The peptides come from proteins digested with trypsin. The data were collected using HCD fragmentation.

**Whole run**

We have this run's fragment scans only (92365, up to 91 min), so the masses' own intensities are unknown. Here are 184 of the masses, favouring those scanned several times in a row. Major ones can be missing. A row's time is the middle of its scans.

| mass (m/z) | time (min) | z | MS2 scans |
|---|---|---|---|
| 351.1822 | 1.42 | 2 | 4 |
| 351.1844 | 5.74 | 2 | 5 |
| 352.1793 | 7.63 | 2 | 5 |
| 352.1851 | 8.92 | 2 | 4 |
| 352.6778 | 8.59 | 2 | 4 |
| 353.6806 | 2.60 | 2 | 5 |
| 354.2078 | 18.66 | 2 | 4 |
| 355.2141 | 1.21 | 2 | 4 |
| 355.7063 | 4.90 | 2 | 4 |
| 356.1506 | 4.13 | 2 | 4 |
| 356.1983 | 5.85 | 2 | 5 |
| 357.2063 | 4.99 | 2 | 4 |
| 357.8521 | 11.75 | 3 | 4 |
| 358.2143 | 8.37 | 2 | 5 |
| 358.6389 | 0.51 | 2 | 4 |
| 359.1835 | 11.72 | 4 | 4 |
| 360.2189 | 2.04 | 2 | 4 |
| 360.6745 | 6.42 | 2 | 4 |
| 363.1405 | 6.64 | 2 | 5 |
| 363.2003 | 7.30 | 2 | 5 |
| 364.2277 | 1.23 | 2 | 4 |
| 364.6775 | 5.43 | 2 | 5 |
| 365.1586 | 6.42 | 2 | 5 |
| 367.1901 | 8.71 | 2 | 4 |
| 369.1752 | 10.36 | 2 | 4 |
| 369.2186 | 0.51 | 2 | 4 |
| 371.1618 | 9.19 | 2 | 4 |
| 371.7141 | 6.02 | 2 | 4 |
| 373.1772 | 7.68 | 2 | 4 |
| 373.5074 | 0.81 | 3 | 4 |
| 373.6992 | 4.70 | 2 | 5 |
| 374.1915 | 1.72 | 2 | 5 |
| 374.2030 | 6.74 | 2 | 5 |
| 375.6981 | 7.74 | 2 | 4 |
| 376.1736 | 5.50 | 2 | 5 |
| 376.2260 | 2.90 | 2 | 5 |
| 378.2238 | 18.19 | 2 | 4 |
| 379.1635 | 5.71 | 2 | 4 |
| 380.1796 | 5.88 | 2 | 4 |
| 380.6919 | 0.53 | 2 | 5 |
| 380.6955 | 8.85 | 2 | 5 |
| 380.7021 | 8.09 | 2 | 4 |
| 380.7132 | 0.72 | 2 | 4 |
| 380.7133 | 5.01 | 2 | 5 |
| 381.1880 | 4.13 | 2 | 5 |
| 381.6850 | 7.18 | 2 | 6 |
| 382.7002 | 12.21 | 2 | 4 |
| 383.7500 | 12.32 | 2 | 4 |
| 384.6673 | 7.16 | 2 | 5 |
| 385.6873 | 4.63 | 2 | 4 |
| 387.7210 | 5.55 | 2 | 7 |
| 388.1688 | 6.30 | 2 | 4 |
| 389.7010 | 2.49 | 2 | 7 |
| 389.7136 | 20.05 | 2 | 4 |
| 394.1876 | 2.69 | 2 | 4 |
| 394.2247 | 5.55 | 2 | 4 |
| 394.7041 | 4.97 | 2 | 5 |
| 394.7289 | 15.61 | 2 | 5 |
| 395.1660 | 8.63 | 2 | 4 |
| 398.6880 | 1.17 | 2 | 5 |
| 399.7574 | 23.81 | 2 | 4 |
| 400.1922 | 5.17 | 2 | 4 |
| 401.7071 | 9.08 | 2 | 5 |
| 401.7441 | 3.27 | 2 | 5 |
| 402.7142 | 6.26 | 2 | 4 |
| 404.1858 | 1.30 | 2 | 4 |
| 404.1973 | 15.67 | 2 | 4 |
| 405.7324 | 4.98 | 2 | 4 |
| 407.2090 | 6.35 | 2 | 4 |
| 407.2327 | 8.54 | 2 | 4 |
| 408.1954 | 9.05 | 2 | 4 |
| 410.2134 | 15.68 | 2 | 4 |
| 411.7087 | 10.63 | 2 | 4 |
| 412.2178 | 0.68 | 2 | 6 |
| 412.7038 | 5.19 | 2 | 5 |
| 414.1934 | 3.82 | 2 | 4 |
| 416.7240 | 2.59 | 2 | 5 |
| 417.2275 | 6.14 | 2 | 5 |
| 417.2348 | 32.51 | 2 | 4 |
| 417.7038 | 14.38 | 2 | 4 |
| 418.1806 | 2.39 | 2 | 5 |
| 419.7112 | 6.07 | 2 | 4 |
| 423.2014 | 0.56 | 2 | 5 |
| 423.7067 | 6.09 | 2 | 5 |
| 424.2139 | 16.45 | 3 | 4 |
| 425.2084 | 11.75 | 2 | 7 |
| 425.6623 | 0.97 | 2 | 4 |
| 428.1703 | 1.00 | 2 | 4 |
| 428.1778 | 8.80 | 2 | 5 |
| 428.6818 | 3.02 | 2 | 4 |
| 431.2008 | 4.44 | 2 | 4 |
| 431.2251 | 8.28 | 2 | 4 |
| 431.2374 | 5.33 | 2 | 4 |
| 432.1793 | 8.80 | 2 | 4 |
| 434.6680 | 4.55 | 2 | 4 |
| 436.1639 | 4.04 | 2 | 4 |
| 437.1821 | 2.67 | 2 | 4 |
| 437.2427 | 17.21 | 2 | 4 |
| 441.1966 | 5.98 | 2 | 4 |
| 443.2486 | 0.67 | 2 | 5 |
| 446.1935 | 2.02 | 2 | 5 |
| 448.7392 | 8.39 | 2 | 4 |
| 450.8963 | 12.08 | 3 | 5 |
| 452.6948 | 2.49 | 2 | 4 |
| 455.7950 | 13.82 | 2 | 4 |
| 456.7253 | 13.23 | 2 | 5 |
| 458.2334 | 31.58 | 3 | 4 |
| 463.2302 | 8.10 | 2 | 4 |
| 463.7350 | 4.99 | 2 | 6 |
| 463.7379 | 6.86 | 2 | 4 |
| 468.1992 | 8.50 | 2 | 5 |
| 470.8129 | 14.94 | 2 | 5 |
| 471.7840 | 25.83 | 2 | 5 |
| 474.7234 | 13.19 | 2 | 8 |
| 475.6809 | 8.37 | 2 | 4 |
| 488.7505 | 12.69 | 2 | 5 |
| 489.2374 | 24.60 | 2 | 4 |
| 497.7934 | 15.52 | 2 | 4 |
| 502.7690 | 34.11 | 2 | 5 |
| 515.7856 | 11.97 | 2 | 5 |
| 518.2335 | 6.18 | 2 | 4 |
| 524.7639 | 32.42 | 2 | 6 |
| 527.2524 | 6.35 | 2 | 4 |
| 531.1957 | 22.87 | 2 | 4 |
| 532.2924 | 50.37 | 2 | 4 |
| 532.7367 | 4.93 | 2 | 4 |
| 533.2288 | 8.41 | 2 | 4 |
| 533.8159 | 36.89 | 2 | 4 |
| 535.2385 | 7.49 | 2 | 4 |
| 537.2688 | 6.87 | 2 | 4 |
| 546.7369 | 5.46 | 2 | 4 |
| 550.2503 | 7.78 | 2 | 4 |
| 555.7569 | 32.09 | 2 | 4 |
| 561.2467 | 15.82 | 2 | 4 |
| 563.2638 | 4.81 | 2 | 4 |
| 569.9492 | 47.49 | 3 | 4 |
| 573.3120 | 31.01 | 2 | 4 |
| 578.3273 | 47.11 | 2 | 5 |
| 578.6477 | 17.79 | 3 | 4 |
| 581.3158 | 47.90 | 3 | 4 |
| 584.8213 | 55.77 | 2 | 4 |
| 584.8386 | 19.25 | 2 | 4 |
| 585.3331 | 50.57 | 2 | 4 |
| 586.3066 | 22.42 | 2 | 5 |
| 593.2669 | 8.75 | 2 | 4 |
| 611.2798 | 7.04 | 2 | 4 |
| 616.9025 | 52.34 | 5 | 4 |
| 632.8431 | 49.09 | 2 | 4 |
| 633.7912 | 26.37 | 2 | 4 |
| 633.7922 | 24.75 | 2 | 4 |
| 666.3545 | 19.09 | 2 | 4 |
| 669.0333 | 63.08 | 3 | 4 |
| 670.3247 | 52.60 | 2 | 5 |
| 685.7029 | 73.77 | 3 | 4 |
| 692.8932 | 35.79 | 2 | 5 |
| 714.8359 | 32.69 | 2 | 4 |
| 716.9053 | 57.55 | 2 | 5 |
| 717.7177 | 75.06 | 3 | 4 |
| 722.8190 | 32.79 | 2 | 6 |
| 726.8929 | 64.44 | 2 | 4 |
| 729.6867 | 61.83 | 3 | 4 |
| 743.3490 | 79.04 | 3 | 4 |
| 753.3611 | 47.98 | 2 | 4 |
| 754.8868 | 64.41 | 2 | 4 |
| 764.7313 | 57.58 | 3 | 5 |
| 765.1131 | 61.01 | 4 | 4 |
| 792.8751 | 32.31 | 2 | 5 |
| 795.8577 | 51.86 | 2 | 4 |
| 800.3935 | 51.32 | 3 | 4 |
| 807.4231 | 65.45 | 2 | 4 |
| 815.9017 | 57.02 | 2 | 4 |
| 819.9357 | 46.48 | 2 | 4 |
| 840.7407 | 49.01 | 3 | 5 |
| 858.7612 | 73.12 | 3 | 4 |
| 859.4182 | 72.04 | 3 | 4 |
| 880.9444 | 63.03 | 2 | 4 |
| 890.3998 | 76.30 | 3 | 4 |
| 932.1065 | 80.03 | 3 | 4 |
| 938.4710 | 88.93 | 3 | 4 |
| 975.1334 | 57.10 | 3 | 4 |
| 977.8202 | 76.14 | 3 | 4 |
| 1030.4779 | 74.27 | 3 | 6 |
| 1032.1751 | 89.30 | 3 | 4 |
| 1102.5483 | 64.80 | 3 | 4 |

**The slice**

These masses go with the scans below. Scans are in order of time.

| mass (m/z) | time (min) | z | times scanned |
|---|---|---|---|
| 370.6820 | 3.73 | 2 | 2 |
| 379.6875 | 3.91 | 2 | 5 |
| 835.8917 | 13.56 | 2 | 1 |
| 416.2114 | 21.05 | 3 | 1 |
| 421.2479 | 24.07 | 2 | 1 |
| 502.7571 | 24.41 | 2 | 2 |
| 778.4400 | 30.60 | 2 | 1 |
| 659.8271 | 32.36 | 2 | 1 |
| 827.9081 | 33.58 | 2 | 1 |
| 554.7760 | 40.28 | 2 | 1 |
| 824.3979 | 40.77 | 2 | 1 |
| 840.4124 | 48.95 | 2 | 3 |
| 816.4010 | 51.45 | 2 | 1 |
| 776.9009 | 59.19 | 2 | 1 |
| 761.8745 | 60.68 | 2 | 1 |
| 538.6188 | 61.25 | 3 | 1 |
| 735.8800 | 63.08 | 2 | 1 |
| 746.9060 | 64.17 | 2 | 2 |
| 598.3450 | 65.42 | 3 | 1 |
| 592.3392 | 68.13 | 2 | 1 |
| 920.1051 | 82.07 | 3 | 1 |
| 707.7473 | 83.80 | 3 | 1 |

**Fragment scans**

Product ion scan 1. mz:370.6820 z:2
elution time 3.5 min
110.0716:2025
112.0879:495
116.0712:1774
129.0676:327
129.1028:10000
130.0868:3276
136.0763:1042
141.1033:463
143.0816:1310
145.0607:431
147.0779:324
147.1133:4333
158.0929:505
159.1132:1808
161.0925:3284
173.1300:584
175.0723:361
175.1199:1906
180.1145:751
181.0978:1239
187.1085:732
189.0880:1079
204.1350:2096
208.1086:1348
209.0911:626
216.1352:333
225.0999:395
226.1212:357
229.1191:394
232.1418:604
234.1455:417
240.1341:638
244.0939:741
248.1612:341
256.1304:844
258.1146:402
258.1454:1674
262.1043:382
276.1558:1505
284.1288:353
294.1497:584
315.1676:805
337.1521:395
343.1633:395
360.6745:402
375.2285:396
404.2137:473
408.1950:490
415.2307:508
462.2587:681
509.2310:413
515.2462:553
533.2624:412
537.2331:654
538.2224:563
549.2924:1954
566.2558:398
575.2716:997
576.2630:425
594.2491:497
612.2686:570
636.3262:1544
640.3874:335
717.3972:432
Putative peptide: QPE(-18.01)AEGK 70%; else QPEAE(-18.01)GK 15%
Positional isomers that this scan does not fully resolve.
Interpreted peaks for the leading candidate: y1-H2O at 129.1028, y1-NH3 at 130.0868, y1 at 147.1133, y2-NH3 at 187.1085, y2 at 204.1350, b2-H2O at 208.1086, b2-NH3 at 209.0911, b2 at 226.1212, y3-H2O at 315.1676, b3 at 337.1521, y4 at 404.2137, b4 at 408.1950, y5 at 515.2462, b5 at 537.2331, a6 at 566.2558, b6 at 594.2491

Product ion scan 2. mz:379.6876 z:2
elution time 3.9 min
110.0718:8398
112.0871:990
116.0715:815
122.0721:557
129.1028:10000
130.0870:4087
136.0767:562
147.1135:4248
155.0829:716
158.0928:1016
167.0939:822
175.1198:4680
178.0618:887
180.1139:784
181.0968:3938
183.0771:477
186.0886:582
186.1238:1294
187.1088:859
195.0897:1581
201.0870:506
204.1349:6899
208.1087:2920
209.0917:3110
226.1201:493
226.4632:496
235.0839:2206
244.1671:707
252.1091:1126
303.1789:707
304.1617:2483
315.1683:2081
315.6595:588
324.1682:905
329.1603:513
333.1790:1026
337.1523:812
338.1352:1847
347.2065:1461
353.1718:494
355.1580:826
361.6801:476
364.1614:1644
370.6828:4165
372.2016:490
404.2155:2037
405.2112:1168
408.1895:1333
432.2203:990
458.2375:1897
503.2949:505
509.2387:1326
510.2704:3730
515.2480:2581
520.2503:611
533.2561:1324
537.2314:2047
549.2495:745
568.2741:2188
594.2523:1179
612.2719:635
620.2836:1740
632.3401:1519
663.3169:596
Putative peptide: QPEAEGK 99%
Interpreted peaks: y1-H2O at 129.1028, y1-NH3 at 130.0870, y1 at 147.1135, y2-H2O at 186.1238, y2-NH3 at 187.1088, y2 at 204.1349, b2-H2O at 208.1087, b2-NH3 at 209.0917, b2 at 226.1201, y3-H2O at 315.1683, y6 2+ at 315.6595, y3 at 333.1790, b3-H2O at 337.1523, b3-NH3 at 338.1352, b3 at 355.1580, prec-H2O 2+ at 370.6828, y4 at 404.2155, b4-H2O at 408.1895, y5-H2O at 515.2480, y5 at 533.2561, b5-H2O at 537.2314, b6-H2O at 594.2523, b6 at 612.2719

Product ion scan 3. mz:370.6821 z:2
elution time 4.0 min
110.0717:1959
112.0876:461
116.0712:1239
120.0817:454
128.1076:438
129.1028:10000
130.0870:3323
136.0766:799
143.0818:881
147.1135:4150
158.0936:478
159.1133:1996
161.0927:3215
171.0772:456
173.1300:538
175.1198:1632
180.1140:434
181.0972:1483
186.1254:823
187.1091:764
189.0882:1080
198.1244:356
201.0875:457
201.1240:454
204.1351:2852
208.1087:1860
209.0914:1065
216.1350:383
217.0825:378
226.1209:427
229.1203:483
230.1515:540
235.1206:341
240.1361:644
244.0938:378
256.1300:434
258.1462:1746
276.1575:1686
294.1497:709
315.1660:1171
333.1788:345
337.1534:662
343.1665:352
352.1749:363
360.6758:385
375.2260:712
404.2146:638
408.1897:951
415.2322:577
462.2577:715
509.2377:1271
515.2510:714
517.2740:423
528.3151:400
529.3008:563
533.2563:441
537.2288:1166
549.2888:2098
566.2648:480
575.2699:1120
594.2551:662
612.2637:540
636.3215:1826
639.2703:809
Relative to scan 2, this peptide measures about 18.01 Da lighter. Recurring here: scan 2's b2, y1, y2, y3 and y4. Moved by the same mass: that scan's b3 to 337.1534, b6 to 594.2551, y5 to 515.2510.
Putative peptide: QPE(-18.01)AEGK 85%
Interpreted peaks: y1-H2O at 129.1028, y1-NH3 at 130.0870, y1 at 147.1135, y2-H2O at 186.1254, y2-NH3 at 187.1091, a2 at 198.1244, y2 at 204.1351, b2-H2O at 208.1087, b2-NH3 at 209.0914, b2 at 226.1209, y3-H2O at 315.1660, y3 at 333.1788, b3 at 337.1534, y4 at 404.2146, b4 at 408.1897, a5 at 509.2377, y5 at 515.2510, b5 at 537.2288, b6 at 594.2551

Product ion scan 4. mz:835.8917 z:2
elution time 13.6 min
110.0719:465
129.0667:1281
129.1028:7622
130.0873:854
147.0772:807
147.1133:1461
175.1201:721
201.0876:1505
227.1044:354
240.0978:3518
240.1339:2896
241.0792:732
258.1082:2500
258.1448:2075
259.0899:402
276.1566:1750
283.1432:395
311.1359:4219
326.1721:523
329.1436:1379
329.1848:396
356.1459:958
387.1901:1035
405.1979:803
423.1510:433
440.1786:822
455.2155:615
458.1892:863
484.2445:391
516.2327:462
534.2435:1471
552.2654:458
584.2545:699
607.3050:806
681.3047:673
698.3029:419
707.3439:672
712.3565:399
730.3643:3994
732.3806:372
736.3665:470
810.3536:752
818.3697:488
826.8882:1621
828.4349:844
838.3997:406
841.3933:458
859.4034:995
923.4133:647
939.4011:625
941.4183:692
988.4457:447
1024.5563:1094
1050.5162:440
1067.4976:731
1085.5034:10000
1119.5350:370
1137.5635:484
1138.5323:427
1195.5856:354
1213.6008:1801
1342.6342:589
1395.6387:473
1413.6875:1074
Putative peptide: EQAEKPEEPVEEEK 99%
Interpreted peaks: y1-H2O at 129.1028, y1-NH3 at 130.0873, y1 at 147.1133, internal AE at 201.0876, internal PE at 227.1044, b2-H2O at 240.0978, b2-NH3 at 241.0792, b2 at 258.1082, y2-H2O at 258.1448, y2 at 276.1566, b3-H2O at 311.1359, internal EPV at 326.1721, b3 at 329.1436, internal AEK at 329.1848, internal PEE at 356.1459, y3-H2O at 387.1901, y3 at 405.1979, b4-H2O at 440.1786, internal EEPV at 455.2155, b4 at 458.1892, internal EKPE at 484.2445, y4-H2O at 516.2327, y4 at 534.2435, internal PEEPV at 552.2654, internal PVEEE at 584.2545, y10 2+ at 607.3050, y12 2+ at 707.3439, y6-H2O at 712.3565, y6 at 730.3643, prec-H2O 2+ at 826.8882, y7-H2O at 841.3933, y7 at 859.4034, b8-H2O at 923.4133, b8 at 941.4183, y8 at 988.4457, y9-H2O at 1067.4976, y9 at 1085.5034, b10-H2O at 1119.5350, b10 at 1137.5635, y10-H2O at 1195.5856, y10 at 1213.6008, y11 at 1342.6342, b12 at 1395.6387, y12 at 1413.6875

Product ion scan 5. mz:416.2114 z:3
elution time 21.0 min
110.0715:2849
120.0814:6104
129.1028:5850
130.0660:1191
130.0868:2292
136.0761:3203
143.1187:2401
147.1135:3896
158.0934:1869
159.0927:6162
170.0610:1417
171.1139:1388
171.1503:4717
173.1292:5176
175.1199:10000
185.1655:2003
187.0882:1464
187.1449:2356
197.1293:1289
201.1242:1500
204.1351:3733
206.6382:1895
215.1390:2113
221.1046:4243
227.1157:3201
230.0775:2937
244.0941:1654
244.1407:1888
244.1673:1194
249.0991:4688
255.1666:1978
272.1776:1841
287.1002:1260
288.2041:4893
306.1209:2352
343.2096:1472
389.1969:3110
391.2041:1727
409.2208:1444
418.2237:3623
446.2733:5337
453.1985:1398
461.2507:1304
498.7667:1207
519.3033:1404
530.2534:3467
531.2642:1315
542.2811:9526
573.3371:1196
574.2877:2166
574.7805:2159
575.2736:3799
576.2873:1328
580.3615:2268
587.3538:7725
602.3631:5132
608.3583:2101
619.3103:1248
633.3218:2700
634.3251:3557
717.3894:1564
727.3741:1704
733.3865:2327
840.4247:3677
Putative peptide: VSRPPAWM(+15.99)MR 55%; else VSRPPAWMM(+15.99)R 30%
Positional isomers that this scan does not fully resolve.
Interpreted peaks for the leading candidate: y1-NH3 at 158.0934, imm W at 159.0927, y1 at 175.1199, b3 at 343.2096, y3-CH4SO at 389.1969, y3 at 453.1985, b5-H2O at 519.3033, y9-CH4SO 2+ at 542.2811, y9 2+ at 574.2877, a6 at 580.3615, b6 at 608.3583, y7-CH4SO at 840.4247

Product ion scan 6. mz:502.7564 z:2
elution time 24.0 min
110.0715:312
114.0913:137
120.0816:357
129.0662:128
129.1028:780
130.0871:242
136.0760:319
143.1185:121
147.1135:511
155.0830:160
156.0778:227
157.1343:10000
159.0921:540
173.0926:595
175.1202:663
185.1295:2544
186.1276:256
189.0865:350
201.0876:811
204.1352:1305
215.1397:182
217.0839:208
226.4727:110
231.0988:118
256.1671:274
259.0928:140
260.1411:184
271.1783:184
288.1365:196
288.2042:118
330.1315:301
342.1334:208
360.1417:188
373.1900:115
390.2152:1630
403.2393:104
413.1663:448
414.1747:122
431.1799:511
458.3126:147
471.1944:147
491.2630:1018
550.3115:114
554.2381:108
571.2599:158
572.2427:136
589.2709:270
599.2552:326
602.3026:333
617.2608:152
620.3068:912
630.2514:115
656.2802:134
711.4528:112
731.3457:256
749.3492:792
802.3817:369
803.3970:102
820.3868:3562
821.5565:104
Putative peptide: AIAEETWGK 99%
Interpreted peaks: y1-H2O at 129.1028, y1-NH3 at 130.0871, y1 at 147.1135, a2 at 157.1343, imm W at 159.0921, internal AE-CO at 173.0926, b2 at 185.1295, internal AE at 201.0876, y2 at 204.1352, internal ET at 231.0988, b3 at 256.1671, internal EE at 259.0928, internal TW-CO at 260.1411, internal TW at 288.1365, internal AEE at 330.1315, internal EET-H2O at 342.1334, internal EET at 360.1417, y3-NH3 at 373.1900, y3 at 390.2152, internal AEET at 431.1799, y4 at 491.2630, y5 at 620.3068, y6-H2O at 731.3457, y6 at 749.3492, y7-H2O at 802.3817, y7 at 820.3868

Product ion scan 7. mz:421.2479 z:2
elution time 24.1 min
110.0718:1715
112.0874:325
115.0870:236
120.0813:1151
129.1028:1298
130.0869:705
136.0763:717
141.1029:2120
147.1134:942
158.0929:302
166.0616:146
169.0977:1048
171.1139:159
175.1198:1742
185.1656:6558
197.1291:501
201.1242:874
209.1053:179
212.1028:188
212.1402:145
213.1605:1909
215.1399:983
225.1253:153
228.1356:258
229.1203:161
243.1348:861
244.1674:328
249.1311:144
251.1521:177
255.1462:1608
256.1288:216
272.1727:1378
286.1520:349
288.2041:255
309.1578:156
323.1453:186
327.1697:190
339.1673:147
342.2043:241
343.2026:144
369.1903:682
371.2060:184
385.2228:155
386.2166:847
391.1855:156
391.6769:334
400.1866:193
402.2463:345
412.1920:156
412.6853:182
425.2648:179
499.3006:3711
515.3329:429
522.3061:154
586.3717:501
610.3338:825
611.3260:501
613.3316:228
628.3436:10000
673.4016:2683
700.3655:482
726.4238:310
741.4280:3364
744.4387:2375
Putative peptide: PASAIVQR 99%
Interpreted peaks: imm R-NH3 at 112.0874, a2 at 141.1029, y1-NH3 at 158.0929, b2 at 169.0977, y1 at 175.1198, a3 at 228.1356, b3 at 256.1288, y2-NH3 at 286.1520, b4-H2O at 309.1578, b4 at 327.1697, y3-NH3 at 385.2228, y3 at 402.2463, y4 at 515.3329, y5 at 586.3717, y6 at 673.4016, y7-H2O at 726.4238, y7 at 744.4387

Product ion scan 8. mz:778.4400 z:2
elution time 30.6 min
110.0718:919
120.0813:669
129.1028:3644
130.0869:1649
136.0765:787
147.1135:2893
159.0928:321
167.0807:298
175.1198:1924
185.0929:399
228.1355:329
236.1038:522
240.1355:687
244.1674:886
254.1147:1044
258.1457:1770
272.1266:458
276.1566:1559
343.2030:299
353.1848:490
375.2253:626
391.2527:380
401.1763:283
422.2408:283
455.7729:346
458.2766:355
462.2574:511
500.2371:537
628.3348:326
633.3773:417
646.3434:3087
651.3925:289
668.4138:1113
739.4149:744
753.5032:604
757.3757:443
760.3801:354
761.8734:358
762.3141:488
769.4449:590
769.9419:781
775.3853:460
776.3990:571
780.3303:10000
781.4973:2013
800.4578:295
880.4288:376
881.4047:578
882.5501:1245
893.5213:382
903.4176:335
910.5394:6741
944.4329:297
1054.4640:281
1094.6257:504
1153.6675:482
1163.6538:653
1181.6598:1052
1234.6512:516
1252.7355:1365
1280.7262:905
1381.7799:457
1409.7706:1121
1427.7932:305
Putative peptide: RITSPLLEPSSVEK 99%
Interpreted peaks: y1-H2O at 129.1028, y1-NH3 at 130.0869, y1 at 147.1135, internal SP-H2O at 167.0807, internal SP at 185.0929, internal PSS-H2O at 254.1147, y2-H2O at 258.1457, internal PSS at 272.1266, y2 at 276.1566, y3 at 375.2253, b7 2+ at 391.2527, b8 2+ at 455.7729, b4 at 458.2766, y4 at 462.2574, internal PSSVE at 500.2371, y6-H2O at 628.3348, y6 at 646.3434, b6 at 668.4138, a7 at 753.5032, y7-H2O at 757.3757, y7 at 775.3853, b7 at 781.4973, a8 at 882.5501, b8-NH3 at 893.5213, b8 at 910.5394, b10 at 1094.6257, a11 at 1153.6675, b11-H2O at 1163.6538, b11 at 1181.6598, a12 at 1252.7355, b12 at 1280.7262, a13 at 1381.7799, b13 at 1409.7706

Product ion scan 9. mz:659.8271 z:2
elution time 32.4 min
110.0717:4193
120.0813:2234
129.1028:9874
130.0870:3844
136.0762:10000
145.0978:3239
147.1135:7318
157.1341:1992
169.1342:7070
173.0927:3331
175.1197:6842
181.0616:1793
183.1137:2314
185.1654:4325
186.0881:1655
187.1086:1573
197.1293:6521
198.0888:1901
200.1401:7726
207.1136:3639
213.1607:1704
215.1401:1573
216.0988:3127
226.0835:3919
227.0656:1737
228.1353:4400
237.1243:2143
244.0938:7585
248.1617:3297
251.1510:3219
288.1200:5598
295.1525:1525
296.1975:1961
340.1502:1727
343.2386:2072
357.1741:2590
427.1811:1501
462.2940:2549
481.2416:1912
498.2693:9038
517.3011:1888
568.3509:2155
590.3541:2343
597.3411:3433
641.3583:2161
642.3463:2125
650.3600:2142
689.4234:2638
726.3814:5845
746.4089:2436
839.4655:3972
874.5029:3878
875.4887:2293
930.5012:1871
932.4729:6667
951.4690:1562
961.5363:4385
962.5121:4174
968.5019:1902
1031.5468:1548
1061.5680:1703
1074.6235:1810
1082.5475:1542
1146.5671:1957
Putative peptide: TADVGELTVEER 90%
Interpreted peaks: a2 at 145.0978, b2 at 173.0927, y1 at 175.1197, b3 at 288.1200, y6 at 746.4089, y8 at 932.4729, y9 at 1031.5468, y10 at 1146.5671

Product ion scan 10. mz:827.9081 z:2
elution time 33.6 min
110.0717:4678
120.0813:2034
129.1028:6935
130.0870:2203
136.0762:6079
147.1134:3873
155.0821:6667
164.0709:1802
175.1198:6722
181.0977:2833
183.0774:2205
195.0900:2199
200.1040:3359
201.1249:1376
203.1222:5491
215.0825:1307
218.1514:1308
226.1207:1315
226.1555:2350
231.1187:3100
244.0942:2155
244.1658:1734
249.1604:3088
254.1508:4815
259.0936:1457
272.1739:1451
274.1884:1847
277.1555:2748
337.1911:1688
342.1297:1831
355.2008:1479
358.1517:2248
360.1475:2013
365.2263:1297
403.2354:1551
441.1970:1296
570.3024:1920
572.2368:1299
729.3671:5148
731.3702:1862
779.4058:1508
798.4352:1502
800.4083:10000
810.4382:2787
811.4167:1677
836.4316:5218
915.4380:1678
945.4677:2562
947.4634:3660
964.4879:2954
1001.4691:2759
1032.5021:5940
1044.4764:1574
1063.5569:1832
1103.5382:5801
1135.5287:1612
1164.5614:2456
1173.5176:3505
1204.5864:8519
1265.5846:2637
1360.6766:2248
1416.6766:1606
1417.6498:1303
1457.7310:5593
Putative peptide: YLITYSSQEPSNPR 90%
Interpreted peaks: imm Y at 136.0762, y1 at 175.1198, a2 at 249.1604, y2 at 272.1739, b2 at 277.1555, y5 at 570.3024, y9 at 1001.4691, b10-H2O at 1164.5614, y11 at 1265.5846

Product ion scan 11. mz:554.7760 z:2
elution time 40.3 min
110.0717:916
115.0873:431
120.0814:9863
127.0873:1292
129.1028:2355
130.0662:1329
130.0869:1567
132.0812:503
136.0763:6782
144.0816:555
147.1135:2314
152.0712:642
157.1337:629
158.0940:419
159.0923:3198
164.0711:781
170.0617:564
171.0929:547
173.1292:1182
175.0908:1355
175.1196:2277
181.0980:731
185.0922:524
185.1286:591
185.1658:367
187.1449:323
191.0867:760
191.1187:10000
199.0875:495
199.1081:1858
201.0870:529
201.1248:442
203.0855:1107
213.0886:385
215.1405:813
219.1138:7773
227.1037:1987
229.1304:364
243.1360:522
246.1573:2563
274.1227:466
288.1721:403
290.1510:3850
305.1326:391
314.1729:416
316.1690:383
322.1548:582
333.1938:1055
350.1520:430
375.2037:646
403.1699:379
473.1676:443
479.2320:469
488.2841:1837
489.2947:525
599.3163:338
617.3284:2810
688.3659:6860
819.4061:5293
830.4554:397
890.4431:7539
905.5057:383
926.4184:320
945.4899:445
Putative peptide: AFAMAELEAR 99%
Interpreted peaks: imm F at 120.0814, y1-NH3 at 158.0940, internal AM-CO at 175.0908, y1 at 175.1196, a2 at 191.1187, internal AE at 201.0870, internal AM at 203.0855, internal EL-CO at 215.1405, b2 at 219.1138, y2-NH3 at 229.1304, internal EL at 243.1360, y2 at 246.1573, internal AMA at 274.1227, b3 at 290.1510, internal AEL at 314.1729, internal FAM at 350.1520, y3 at 375.2037, y4 at 488.2841, y5-H2O at 599.3163, y5 at 617.3284, y6 at 688.3659, y7 at 819.4061, y8 at 890.4431

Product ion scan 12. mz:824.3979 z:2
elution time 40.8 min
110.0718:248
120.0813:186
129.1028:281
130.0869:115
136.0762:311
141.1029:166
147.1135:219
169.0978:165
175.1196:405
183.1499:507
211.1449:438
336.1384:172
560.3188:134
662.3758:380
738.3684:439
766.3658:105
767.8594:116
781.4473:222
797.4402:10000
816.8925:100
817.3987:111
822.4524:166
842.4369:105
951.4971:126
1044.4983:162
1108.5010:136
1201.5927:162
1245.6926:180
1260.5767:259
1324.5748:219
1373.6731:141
Putative peptide: LPLSESDM(+15.99)QVELDR 90%
Interpreted peaks: y1 at 175.1196, a2 at 183.1499, b2 at 211.1449, y13 2+ at 767.8594, y7-CH4SO at 842.4369, y9-CH4SO at 1044.4983, y9 at 1108.5010, y11-CH4SO at 1260.5767, y11 at 1324.5748

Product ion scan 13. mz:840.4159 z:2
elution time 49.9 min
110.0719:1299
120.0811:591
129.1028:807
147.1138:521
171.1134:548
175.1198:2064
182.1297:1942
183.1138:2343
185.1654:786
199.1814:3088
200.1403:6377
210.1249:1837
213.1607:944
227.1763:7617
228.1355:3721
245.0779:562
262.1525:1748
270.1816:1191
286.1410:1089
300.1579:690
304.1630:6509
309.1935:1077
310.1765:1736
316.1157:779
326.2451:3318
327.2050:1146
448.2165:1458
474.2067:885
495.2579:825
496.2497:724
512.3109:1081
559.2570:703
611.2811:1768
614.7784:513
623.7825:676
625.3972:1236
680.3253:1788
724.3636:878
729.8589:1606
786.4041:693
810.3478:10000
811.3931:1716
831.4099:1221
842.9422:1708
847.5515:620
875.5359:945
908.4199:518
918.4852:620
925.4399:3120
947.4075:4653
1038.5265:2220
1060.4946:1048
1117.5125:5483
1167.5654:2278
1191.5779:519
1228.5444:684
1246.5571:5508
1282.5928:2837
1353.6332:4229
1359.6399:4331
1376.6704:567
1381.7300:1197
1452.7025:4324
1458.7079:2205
Putative peptide: QVVADELNSLYGESR 99%
Interpreted peaks: y1 at 175.1198, a2 at 200.1403, b2-H2O at 210.1249, b2 at 228.1355, y2 at 262.1525, internal VVA at 270.1816, internal VAD at 286.1410, b3-H2O at 309.1935, b3-NH3 at 310.1765, internal ADE at 316.1157, b3 at 327.2050, y4 at 448.2165, b5-H2O at 495.2579, y5 at 611.2811, y6 at 724.3636, y7 at 811.3931, prec-H2O 2+ at 831.4099, y8-NH3 at 908.4199, y8 at 925.4399, y9 at 1038.5265, y10 at 1167.5654, y11 at 1282.5928, y12 at 1353.6332, y13 at 1452.7025

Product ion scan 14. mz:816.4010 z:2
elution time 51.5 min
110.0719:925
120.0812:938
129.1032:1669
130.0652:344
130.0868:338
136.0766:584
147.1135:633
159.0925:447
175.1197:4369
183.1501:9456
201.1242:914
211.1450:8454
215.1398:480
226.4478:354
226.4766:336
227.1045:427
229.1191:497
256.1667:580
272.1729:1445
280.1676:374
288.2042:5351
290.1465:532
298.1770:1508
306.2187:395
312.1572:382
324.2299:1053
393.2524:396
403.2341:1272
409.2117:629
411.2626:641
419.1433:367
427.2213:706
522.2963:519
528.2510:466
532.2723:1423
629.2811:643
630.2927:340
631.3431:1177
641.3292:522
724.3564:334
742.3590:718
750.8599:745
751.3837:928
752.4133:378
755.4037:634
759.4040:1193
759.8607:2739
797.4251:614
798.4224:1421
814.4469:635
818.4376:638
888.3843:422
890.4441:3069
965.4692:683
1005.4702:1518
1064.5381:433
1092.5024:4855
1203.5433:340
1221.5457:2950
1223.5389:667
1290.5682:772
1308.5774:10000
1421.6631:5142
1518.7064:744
Compared with scan 12, the neutral mass is about 15.99 Da lighter. Recurring here: scan 12's b2 and y1. Moved by the same mass, divided by the ion's charge: that scan's y9 to 1092.5024, y11 to 1308.5774, y13 2+ to 759.8607.
Putative peptide: LPLSESDMQVELDR 99%
Interpreted peaks: y1 at 175.1197, a2 at 183.1501, internal LS at 201.1242, b2 at 211.1450, internal VE at 229.1191, internal PLS-H2O at 280.1676, y2 at 290.1465, internal PLS at 298.1770, b3-H2O at 306.2187, b3 at 324.2299, b4-H2O at 393.2524, y3 at 403.2341, b4 at 411.2626, internal SESD at 419.1433, internal PLSE at 427.2213, b5-H2O at 522.2963, y4 at 532.2723, internal PLSESD at 629.2811, y5 at 631.3431, b7-H2O at 724.3564, b7 at 742.3590, y13-H2O 2+ at 750.8599, y6 at 759.4040, y13 2+ at 759.8607, y7 at 890.4441, y8 at 1005.4702, y9 at 1092.5024, y10-H2O at 1203.5433, y10 at 1221.5457, y11-H2O at 1290.5682, y11 at 1308.5774, y12 at 1421.6631, y13 at 1518.7064

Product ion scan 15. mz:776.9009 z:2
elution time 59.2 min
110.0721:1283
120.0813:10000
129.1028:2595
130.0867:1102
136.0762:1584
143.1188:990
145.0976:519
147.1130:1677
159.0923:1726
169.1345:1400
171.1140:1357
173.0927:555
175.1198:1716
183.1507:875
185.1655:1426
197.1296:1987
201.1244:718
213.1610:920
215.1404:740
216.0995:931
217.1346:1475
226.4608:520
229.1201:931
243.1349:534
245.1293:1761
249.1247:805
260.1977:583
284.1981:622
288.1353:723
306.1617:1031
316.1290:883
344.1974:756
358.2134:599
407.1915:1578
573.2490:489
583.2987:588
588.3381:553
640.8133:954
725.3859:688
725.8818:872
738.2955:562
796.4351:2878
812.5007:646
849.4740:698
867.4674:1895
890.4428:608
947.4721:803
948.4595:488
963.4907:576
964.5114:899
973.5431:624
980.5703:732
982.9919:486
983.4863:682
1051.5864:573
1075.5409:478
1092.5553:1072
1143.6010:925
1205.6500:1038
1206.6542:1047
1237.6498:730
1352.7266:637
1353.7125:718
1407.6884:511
Putative peptide: WEWAIAPGVSPSPR 90%
Interpreted peaks: imm W at 159.0923, y1 at 175.1198, a2 at 288.1353, b2 at 316.1290, b4 at 573.2490, y8 at 796.4351, y9-H2O at 849.4740, y9 at 867.4674, y10 at 980.5703, y11 at 1051.5864, y12 at 1237.6498

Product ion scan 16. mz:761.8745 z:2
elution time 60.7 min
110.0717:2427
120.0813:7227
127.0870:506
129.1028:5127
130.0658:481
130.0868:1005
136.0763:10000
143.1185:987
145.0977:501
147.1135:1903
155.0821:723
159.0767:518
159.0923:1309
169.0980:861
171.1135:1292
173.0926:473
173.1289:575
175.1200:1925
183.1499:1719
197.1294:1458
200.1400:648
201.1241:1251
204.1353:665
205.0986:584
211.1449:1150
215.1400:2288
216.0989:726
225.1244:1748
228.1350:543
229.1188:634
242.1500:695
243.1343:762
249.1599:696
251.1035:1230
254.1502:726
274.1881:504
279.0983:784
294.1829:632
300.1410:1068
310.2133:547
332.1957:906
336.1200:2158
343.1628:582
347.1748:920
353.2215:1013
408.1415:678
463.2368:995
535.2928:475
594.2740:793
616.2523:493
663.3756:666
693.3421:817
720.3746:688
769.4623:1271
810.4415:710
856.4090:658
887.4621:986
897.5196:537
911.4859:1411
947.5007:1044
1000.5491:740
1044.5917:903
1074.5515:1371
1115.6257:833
Putative peptide: DGYLYTFSASTLGK 99%
Interpreted peaks: imm F at 120.0813, y1-H2O at 129.1028, y1-NH3 at 130.0868, imm Y at 136.0763, y1 at 147.1135, y2 at 204.1353, b3 at 336.1200, y7 at 663.3756, y8 at 810.4415, y9 at 911.4859, y10 at 1074.5515

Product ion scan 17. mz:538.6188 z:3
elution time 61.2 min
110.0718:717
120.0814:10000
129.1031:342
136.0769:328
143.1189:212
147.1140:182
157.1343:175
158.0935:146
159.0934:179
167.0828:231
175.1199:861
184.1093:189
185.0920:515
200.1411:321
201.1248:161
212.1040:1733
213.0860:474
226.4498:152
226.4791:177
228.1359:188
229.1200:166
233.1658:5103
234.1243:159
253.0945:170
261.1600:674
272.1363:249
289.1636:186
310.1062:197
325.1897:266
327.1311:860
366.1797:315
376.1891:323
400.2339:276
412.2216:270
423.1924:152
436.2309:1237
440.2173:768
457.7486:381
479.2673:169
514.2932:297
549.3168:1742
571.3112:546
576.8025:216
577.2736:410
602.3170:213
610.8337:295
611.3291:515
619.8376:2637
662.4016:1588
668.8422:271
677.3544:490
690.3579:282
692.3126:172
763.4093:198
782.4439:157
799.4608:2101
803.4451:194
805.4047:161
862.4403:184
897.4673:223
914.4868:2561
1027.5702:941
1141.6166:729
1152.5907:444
Putative peptide: FIDPNIDHLIFNR 99%
Interpreted peaks: imm H at 110.0718, imm F at 120.0814, y1-NH3 at 158.0935, y1 at 175.1199, internal PN-CO at 184.1093, internal DP-CO at 185.0920, internal NI-CO at 200.1411, internal ID-CO at 201.1248, internal PN at 212.1040, internal DP at 213.0860, internal NI at 228.1359, internal ID at 229.1200, a2 at 233.1658, internal DH at 253.0945, b2 at 261.1600, y2-NH3 at 272.1363, y2 at 289.1636, internal PNI at 325.1897, internal DPN at 327.1311, internal IDH at 366.1797, b3 at 376.1891, y6 2+ at 400.2339, y3 at 436.2309, internal IDPN at 440.2173, y7 2+ at 457.7486, y8 2+ at 514.2932, y4 at 549.3168, y9 2+ at 571.3112, internal PNIDH at 577.2736, y10-H2O 2+ at 610.8337, y10-NH3 2+ at 611.3291, y10 2+ at 619.8376, y5 at 662.4016, y11-NH3 2+ at 668.8422, y11 2+ at 677.3544, internal PNIDHL at 690.3579, y6 at 799.4608, y7-NH3 at 897.4673, y7 at 914.4868, y8 at 1027.5702, y9 at 1141.6166

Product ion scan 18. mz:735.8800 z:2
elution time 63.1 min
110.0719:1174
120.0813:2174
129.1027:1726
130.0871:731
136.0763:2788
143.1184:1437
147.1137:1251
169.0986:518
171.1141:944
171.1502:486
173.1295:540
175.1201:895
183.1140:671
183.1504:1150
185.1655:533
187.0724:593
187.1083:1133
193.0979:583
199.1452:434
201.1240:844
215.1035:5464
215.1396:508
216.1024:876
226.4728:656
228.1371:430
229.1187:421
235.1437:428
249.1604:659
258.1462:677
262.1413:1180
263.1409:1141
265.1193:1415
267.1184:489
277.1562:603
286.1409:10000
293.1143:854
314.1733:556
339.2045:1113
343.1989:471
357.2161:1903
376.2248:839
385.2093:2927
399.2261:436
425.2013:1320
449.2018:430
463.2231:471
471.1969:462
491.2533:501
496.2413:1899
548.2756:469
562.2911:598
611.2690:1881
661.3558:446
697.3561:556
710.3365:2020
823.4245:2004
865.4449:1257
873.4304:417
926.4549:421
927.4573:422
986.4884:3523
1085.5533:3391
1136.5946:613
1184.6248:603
Putative peptide: VDAVVYLVDAYDK isolated at M+1 90%
Interpreted peaks: y1-H2O at 129.1027, y1-NH3 at 130.0871, imm Y at 136.0763, internal AV-CO at 143.1184, y1 at 147.1137, internal AV at 171.1141, internal VV-CO at 171.1502, internal DA at 187.0724, a2 at 187.1083, internal VV at 199.1452, b2 at 215.1035, internal VY-CO at 235.1437, internal YL-CO at 249.1604, a3 at 258.1462, y2 at 262.1413, internal VY at 263.1409, internal YL at 277.1562, b3 at 286.1409, a4 at 357.2161, internal VYL at 376.2248, b4 at 385.2093, internal LVDA at 399.2261, y3 at 425.2013, internal VDAY at 449.2018, internal YLVD at 491.2533, y4 at 496.2413, y5 at 611.2690, y6 at 710.3365, y7 at 823.4245, y8 at 986.4884, y9 at 1085.5533, y10 at 1184.6248

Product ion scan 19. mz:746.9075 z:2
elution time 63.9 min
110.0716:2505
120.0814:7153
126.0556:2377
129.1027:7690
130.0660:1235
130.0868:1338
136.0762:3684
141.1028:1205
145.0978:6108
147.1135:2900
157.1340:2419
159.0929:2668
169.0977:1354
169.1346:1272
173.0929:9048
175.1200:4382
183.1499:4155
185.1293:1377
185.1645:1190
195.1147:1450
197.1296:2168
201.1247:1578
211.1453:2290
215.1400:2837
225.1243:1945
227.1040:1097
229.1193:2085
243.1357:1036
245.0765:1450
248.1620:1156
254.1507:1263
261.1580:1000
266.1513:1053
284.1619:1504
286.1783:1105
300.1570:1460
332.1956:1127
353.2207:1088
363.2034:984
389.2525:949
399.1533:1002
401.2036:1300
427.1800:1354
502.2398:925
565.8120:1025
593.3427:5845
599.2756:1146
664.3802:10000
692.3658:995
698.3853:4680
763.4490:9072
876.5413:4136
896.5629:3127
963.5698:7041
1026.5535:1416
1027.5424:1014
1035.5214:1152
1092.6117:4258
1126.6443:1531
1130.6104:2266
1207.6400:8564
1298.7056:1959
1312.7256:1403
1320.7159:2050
Putative peptide: TAIDESLVAGFTIR 99%
Interpreted peaks: imm F at 120.0814, a2 at 145.0978, internal AI-CO at 157.1340, b2 at 173.0929, y1 at 175.1200, internal AI at 185.1293, internal TI-H2O at 197.1296, internal SL at 201.1247, internal TI at 215.1400, internal ID at 229.1193, internal DE at 245.0765, b3 at 286.1783, internal AID at 300.1570, y3 at 389.2525, b4 at 401.2036, y5 at 593.3427, b6-H2O at 599.2756, y6 at 664.3802, y7 at 763.4490, y8 at 876.5413, y9 at 963.5698, y10 at 1092.6117, y11 at 1207.6400, y12 at 1320.7159

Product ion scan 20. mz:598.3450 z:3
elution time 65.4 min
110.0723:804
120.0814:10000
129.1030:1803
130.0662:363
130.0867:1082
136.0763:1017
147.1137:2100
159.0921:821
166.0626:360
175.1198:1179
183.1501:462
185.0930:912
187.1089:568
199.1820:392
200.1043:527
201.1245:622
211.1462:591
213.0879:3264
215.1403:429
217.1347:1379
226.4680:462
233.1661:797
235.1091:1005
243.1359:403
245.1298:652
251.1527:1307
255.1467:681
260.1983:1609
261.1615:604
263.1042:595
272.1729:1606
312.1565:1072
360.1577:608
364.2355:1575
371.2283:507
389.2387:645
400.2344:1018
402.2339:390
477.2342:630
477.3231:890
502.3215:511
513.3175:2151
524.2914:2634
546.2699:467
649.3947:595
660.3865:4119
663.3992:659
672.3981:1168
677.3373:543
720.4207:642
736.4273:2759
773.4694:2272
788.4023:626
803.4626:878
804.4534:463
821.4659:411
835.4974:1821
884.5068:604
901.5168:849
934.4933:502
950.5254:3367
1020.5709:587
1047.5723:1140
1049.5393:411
Putative peptide: IHLLWGTAQLFLQPR 99%
Interpreted peaks: imm H at 110.0723, imm F at 120.0814, imm W at 159.0921, y1 at 175.1198, internal AQ at 200.1043, internal LF-CO at 233.1661, b2 at 251.1527, y2-NH3 at 255.1467, internal LF at 261.1615, y2 at 272.1729, b3 at 364.2355, y3 at 400.2344, b7-H2O 2+ at 402.2339, b4 at 477.3231, y4 at 513.3175, y5 at 660.3865, b5 at 663.3992, b6 at 720.4207, y6 at 773.4694, b7-H2O at 803.4626, b7 at 821.4659, y7-NH3 at 884.5068, y7 at 901.5168, b9 at 1020.5709

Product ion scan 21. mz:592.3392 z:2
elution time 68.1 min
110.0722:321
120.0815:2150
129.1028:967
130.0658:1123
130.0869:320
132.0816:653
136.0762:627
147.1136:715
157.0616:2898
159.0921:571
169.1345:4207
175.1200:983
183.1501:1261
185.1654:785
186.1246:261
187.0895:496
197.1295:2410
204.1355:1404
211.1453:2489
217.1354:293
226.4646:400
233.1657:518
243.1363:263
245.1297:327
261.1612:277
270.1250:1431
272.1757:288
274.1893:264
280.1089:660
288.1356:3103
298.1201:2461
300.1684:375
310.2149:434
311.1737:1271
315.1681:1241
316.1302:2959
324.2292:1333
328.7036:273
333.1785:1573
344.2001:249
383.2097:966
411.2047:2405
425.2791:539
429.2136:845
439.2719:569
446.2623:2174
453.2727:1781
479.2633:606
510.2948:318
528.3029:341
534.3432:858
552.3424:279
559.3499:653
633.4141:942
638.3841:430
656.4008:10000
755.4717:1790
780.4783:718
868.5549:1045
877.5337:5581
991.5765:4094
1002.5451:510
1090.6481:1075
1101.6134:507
Putative peptide: EWLVPLLEGK 99%
Interpreted peaks: y1-H2O at 129.1028, y1-NH3 at 130.0869, y1 at 147.1136, imm W at 159.0921, internal VP-CO at 169.1345, internal PL-CO at 183.1501, y2-H2O at 186.1246, internal VP at 197.1295, y2 at 204.1355, internal PL at 211.1453, internal LE at 243.1363, a2 at 288.1356, b2-H2O at 298.1201, internal LVP at 310.2149, y3-H2O at 315.1681, b2 at 316.1302, internal PLL at 324.2292, y6 2+ at 328.7036, y3 at 333.1785, b3-H2O at 411.2047, b3 at 429.2136, y4 at 446.2623, internal PLLE at 453.2727, internal PLLEG at 510.2948, y5 at 559.3499, y6-H2O at 638.3841, y6 at 656.4008, y7 at 755.4717, y8 at 868.5549

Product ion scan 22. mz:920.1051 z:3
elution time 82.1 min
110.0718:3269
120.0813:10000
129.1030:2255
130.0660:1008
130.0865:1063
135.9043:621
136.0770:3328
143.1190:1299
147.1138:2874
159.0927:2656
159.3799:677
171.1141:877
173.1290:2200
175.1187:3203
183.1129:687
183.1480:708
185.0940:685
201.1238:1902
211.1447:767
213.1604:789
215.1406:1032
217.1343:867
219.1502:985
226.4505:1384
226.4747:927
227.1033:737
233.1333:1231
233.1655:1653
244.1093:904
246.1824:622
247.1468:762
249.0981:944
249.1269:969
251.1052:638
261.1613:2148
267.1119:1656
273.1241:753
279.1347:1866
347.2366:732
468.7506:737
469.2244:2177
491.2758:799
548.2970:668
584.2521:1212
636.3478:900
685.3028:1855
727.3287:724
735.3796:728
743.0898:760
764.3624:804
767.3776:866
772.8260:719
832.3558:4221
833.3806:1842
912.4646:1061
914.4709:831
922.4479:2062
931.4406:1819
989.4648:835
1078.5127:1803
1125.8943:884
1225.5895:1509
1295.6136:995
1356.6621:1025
Putative peptide: unknown

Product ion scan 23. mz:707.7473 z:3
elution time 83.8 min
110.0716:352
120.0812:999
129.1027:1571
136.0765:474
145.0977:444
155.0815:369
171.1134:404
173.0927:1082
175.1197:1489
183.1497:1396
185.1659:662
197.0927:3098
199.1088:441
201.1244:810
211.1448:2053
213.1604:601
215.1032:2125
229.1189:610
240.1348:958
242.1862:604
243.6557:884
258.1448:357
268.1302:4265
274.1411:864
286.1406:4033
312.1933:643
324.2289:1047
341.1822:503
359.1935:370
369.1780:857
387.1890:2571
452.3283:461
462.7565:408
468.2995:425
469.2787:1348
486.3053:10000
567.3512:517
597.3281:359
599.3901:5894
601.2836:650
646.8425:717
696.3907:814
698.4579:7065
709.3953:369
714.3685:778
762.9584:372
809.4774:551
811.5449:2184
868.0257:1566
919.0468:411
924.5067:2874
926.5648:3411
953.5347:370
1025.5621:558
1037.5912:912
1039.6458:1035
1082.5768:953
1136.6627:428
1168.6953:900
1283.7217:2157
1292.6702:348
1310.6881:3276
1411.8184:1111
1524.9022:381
Putative peptide: ATP(+15.99)TPLLKDELDIVIPTIR 90%
Interpreted peaks: a2 at 145.0977, b2-H2O at 155.0815, internal TP-CO at 171.1134, b2 at 173.0927, y1 at 175.1197, internal PL-CO at 183.1497, internal IV-CO at 185.1659, internal TP(+15.99)-H2O at 197.0927, internal TP at 199.1088, internal LD-CO at 201.1244, internal PL at 211.1448, internal IV at 213.1604, internal TP(+15.99) at 215.1032, internal LD at 229.1189, internal LK at 242.1862, y4 2+ at 243.6557, a3 at 258.1448, b3-H2O at 268.1302, b3 at 286.1406, internal TPL at 312.1933, internal PLL at 324.2289, a4 at 359.1935, b4-H2O at 369.1780, b4 at 387.1890, internal PLLK at 452.3283, y4-H2O at 468.2995, y4-NH3 at 469.2787, y4 at 486.3053, internal PLLKD at 567.3512, b6 at 597.3281, y5 at 599.3901, b12-H2O 2+ at 646.8425, internal PLLKDE at 696.3907, y6 at 698.4579, y13 2+ at 762.9584, y7 at 811.5449, y15 2+ at 868.0257, y8 at 926.5648, b9 at 953.5347, y9 at 1039.6458, b10 at 1082.5768, y10 at 1168.6953, y11 at 1283.7217, b12-H2O at 1292.6702, b12 at 1310.6881, y12 at 1411.8184, y13 at 1524.9022

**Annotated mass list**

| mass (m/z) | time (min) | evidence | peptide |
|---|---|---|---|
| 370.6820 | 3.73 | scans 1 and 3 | QPE(-18.01)AEGK |
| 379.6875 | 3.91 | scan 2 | QPEAEGK |
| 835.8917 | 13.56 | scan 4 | EQAEKPEEPVEEEK |
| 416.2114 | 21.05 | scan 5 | VSRPPAWM(+15.99)MR (site uncertain) |
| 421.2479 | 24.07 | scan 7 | PASAIVQR |
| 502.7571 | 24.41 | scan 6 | AIAEETWGK |
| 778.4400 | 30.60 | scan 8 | RITSPLLEPSSVEK |
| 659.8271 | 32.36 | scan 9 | TADVGELTVEER |
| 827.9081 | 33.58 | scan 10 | YLITYSSQEPSNPR |
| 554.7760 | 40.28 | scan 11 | AFAMAELEAR |
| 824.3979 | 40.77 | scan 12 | LPLSESDM(+15.99)QVELDR |
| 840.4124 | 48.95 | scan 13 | QVVADELNSLYGESR |
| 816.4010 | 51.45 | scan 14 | LPLSESDMQVELDR |
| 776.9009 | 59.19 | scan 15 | WEWAIAPGVSPSPR |
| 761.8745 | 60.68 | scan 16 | DGYLYTFSASTLGK |
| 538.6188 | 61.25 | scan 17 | FIDPNIDHLIFNR |
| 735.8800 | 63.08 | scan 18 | VDAVVYLVDAYDK isolated at M+1 |
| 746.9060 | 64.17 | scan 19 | TAIDESLVAGFTIR |
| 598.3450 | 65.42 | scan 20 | IHLLWGTAQLFLQPR |
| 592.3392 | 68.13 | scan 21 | EWLVPLLEGK |
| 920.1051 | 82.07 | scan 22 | no label |
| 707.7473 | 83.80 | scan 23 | ATP(+15.99)TPLLKDELDIVIPTIR |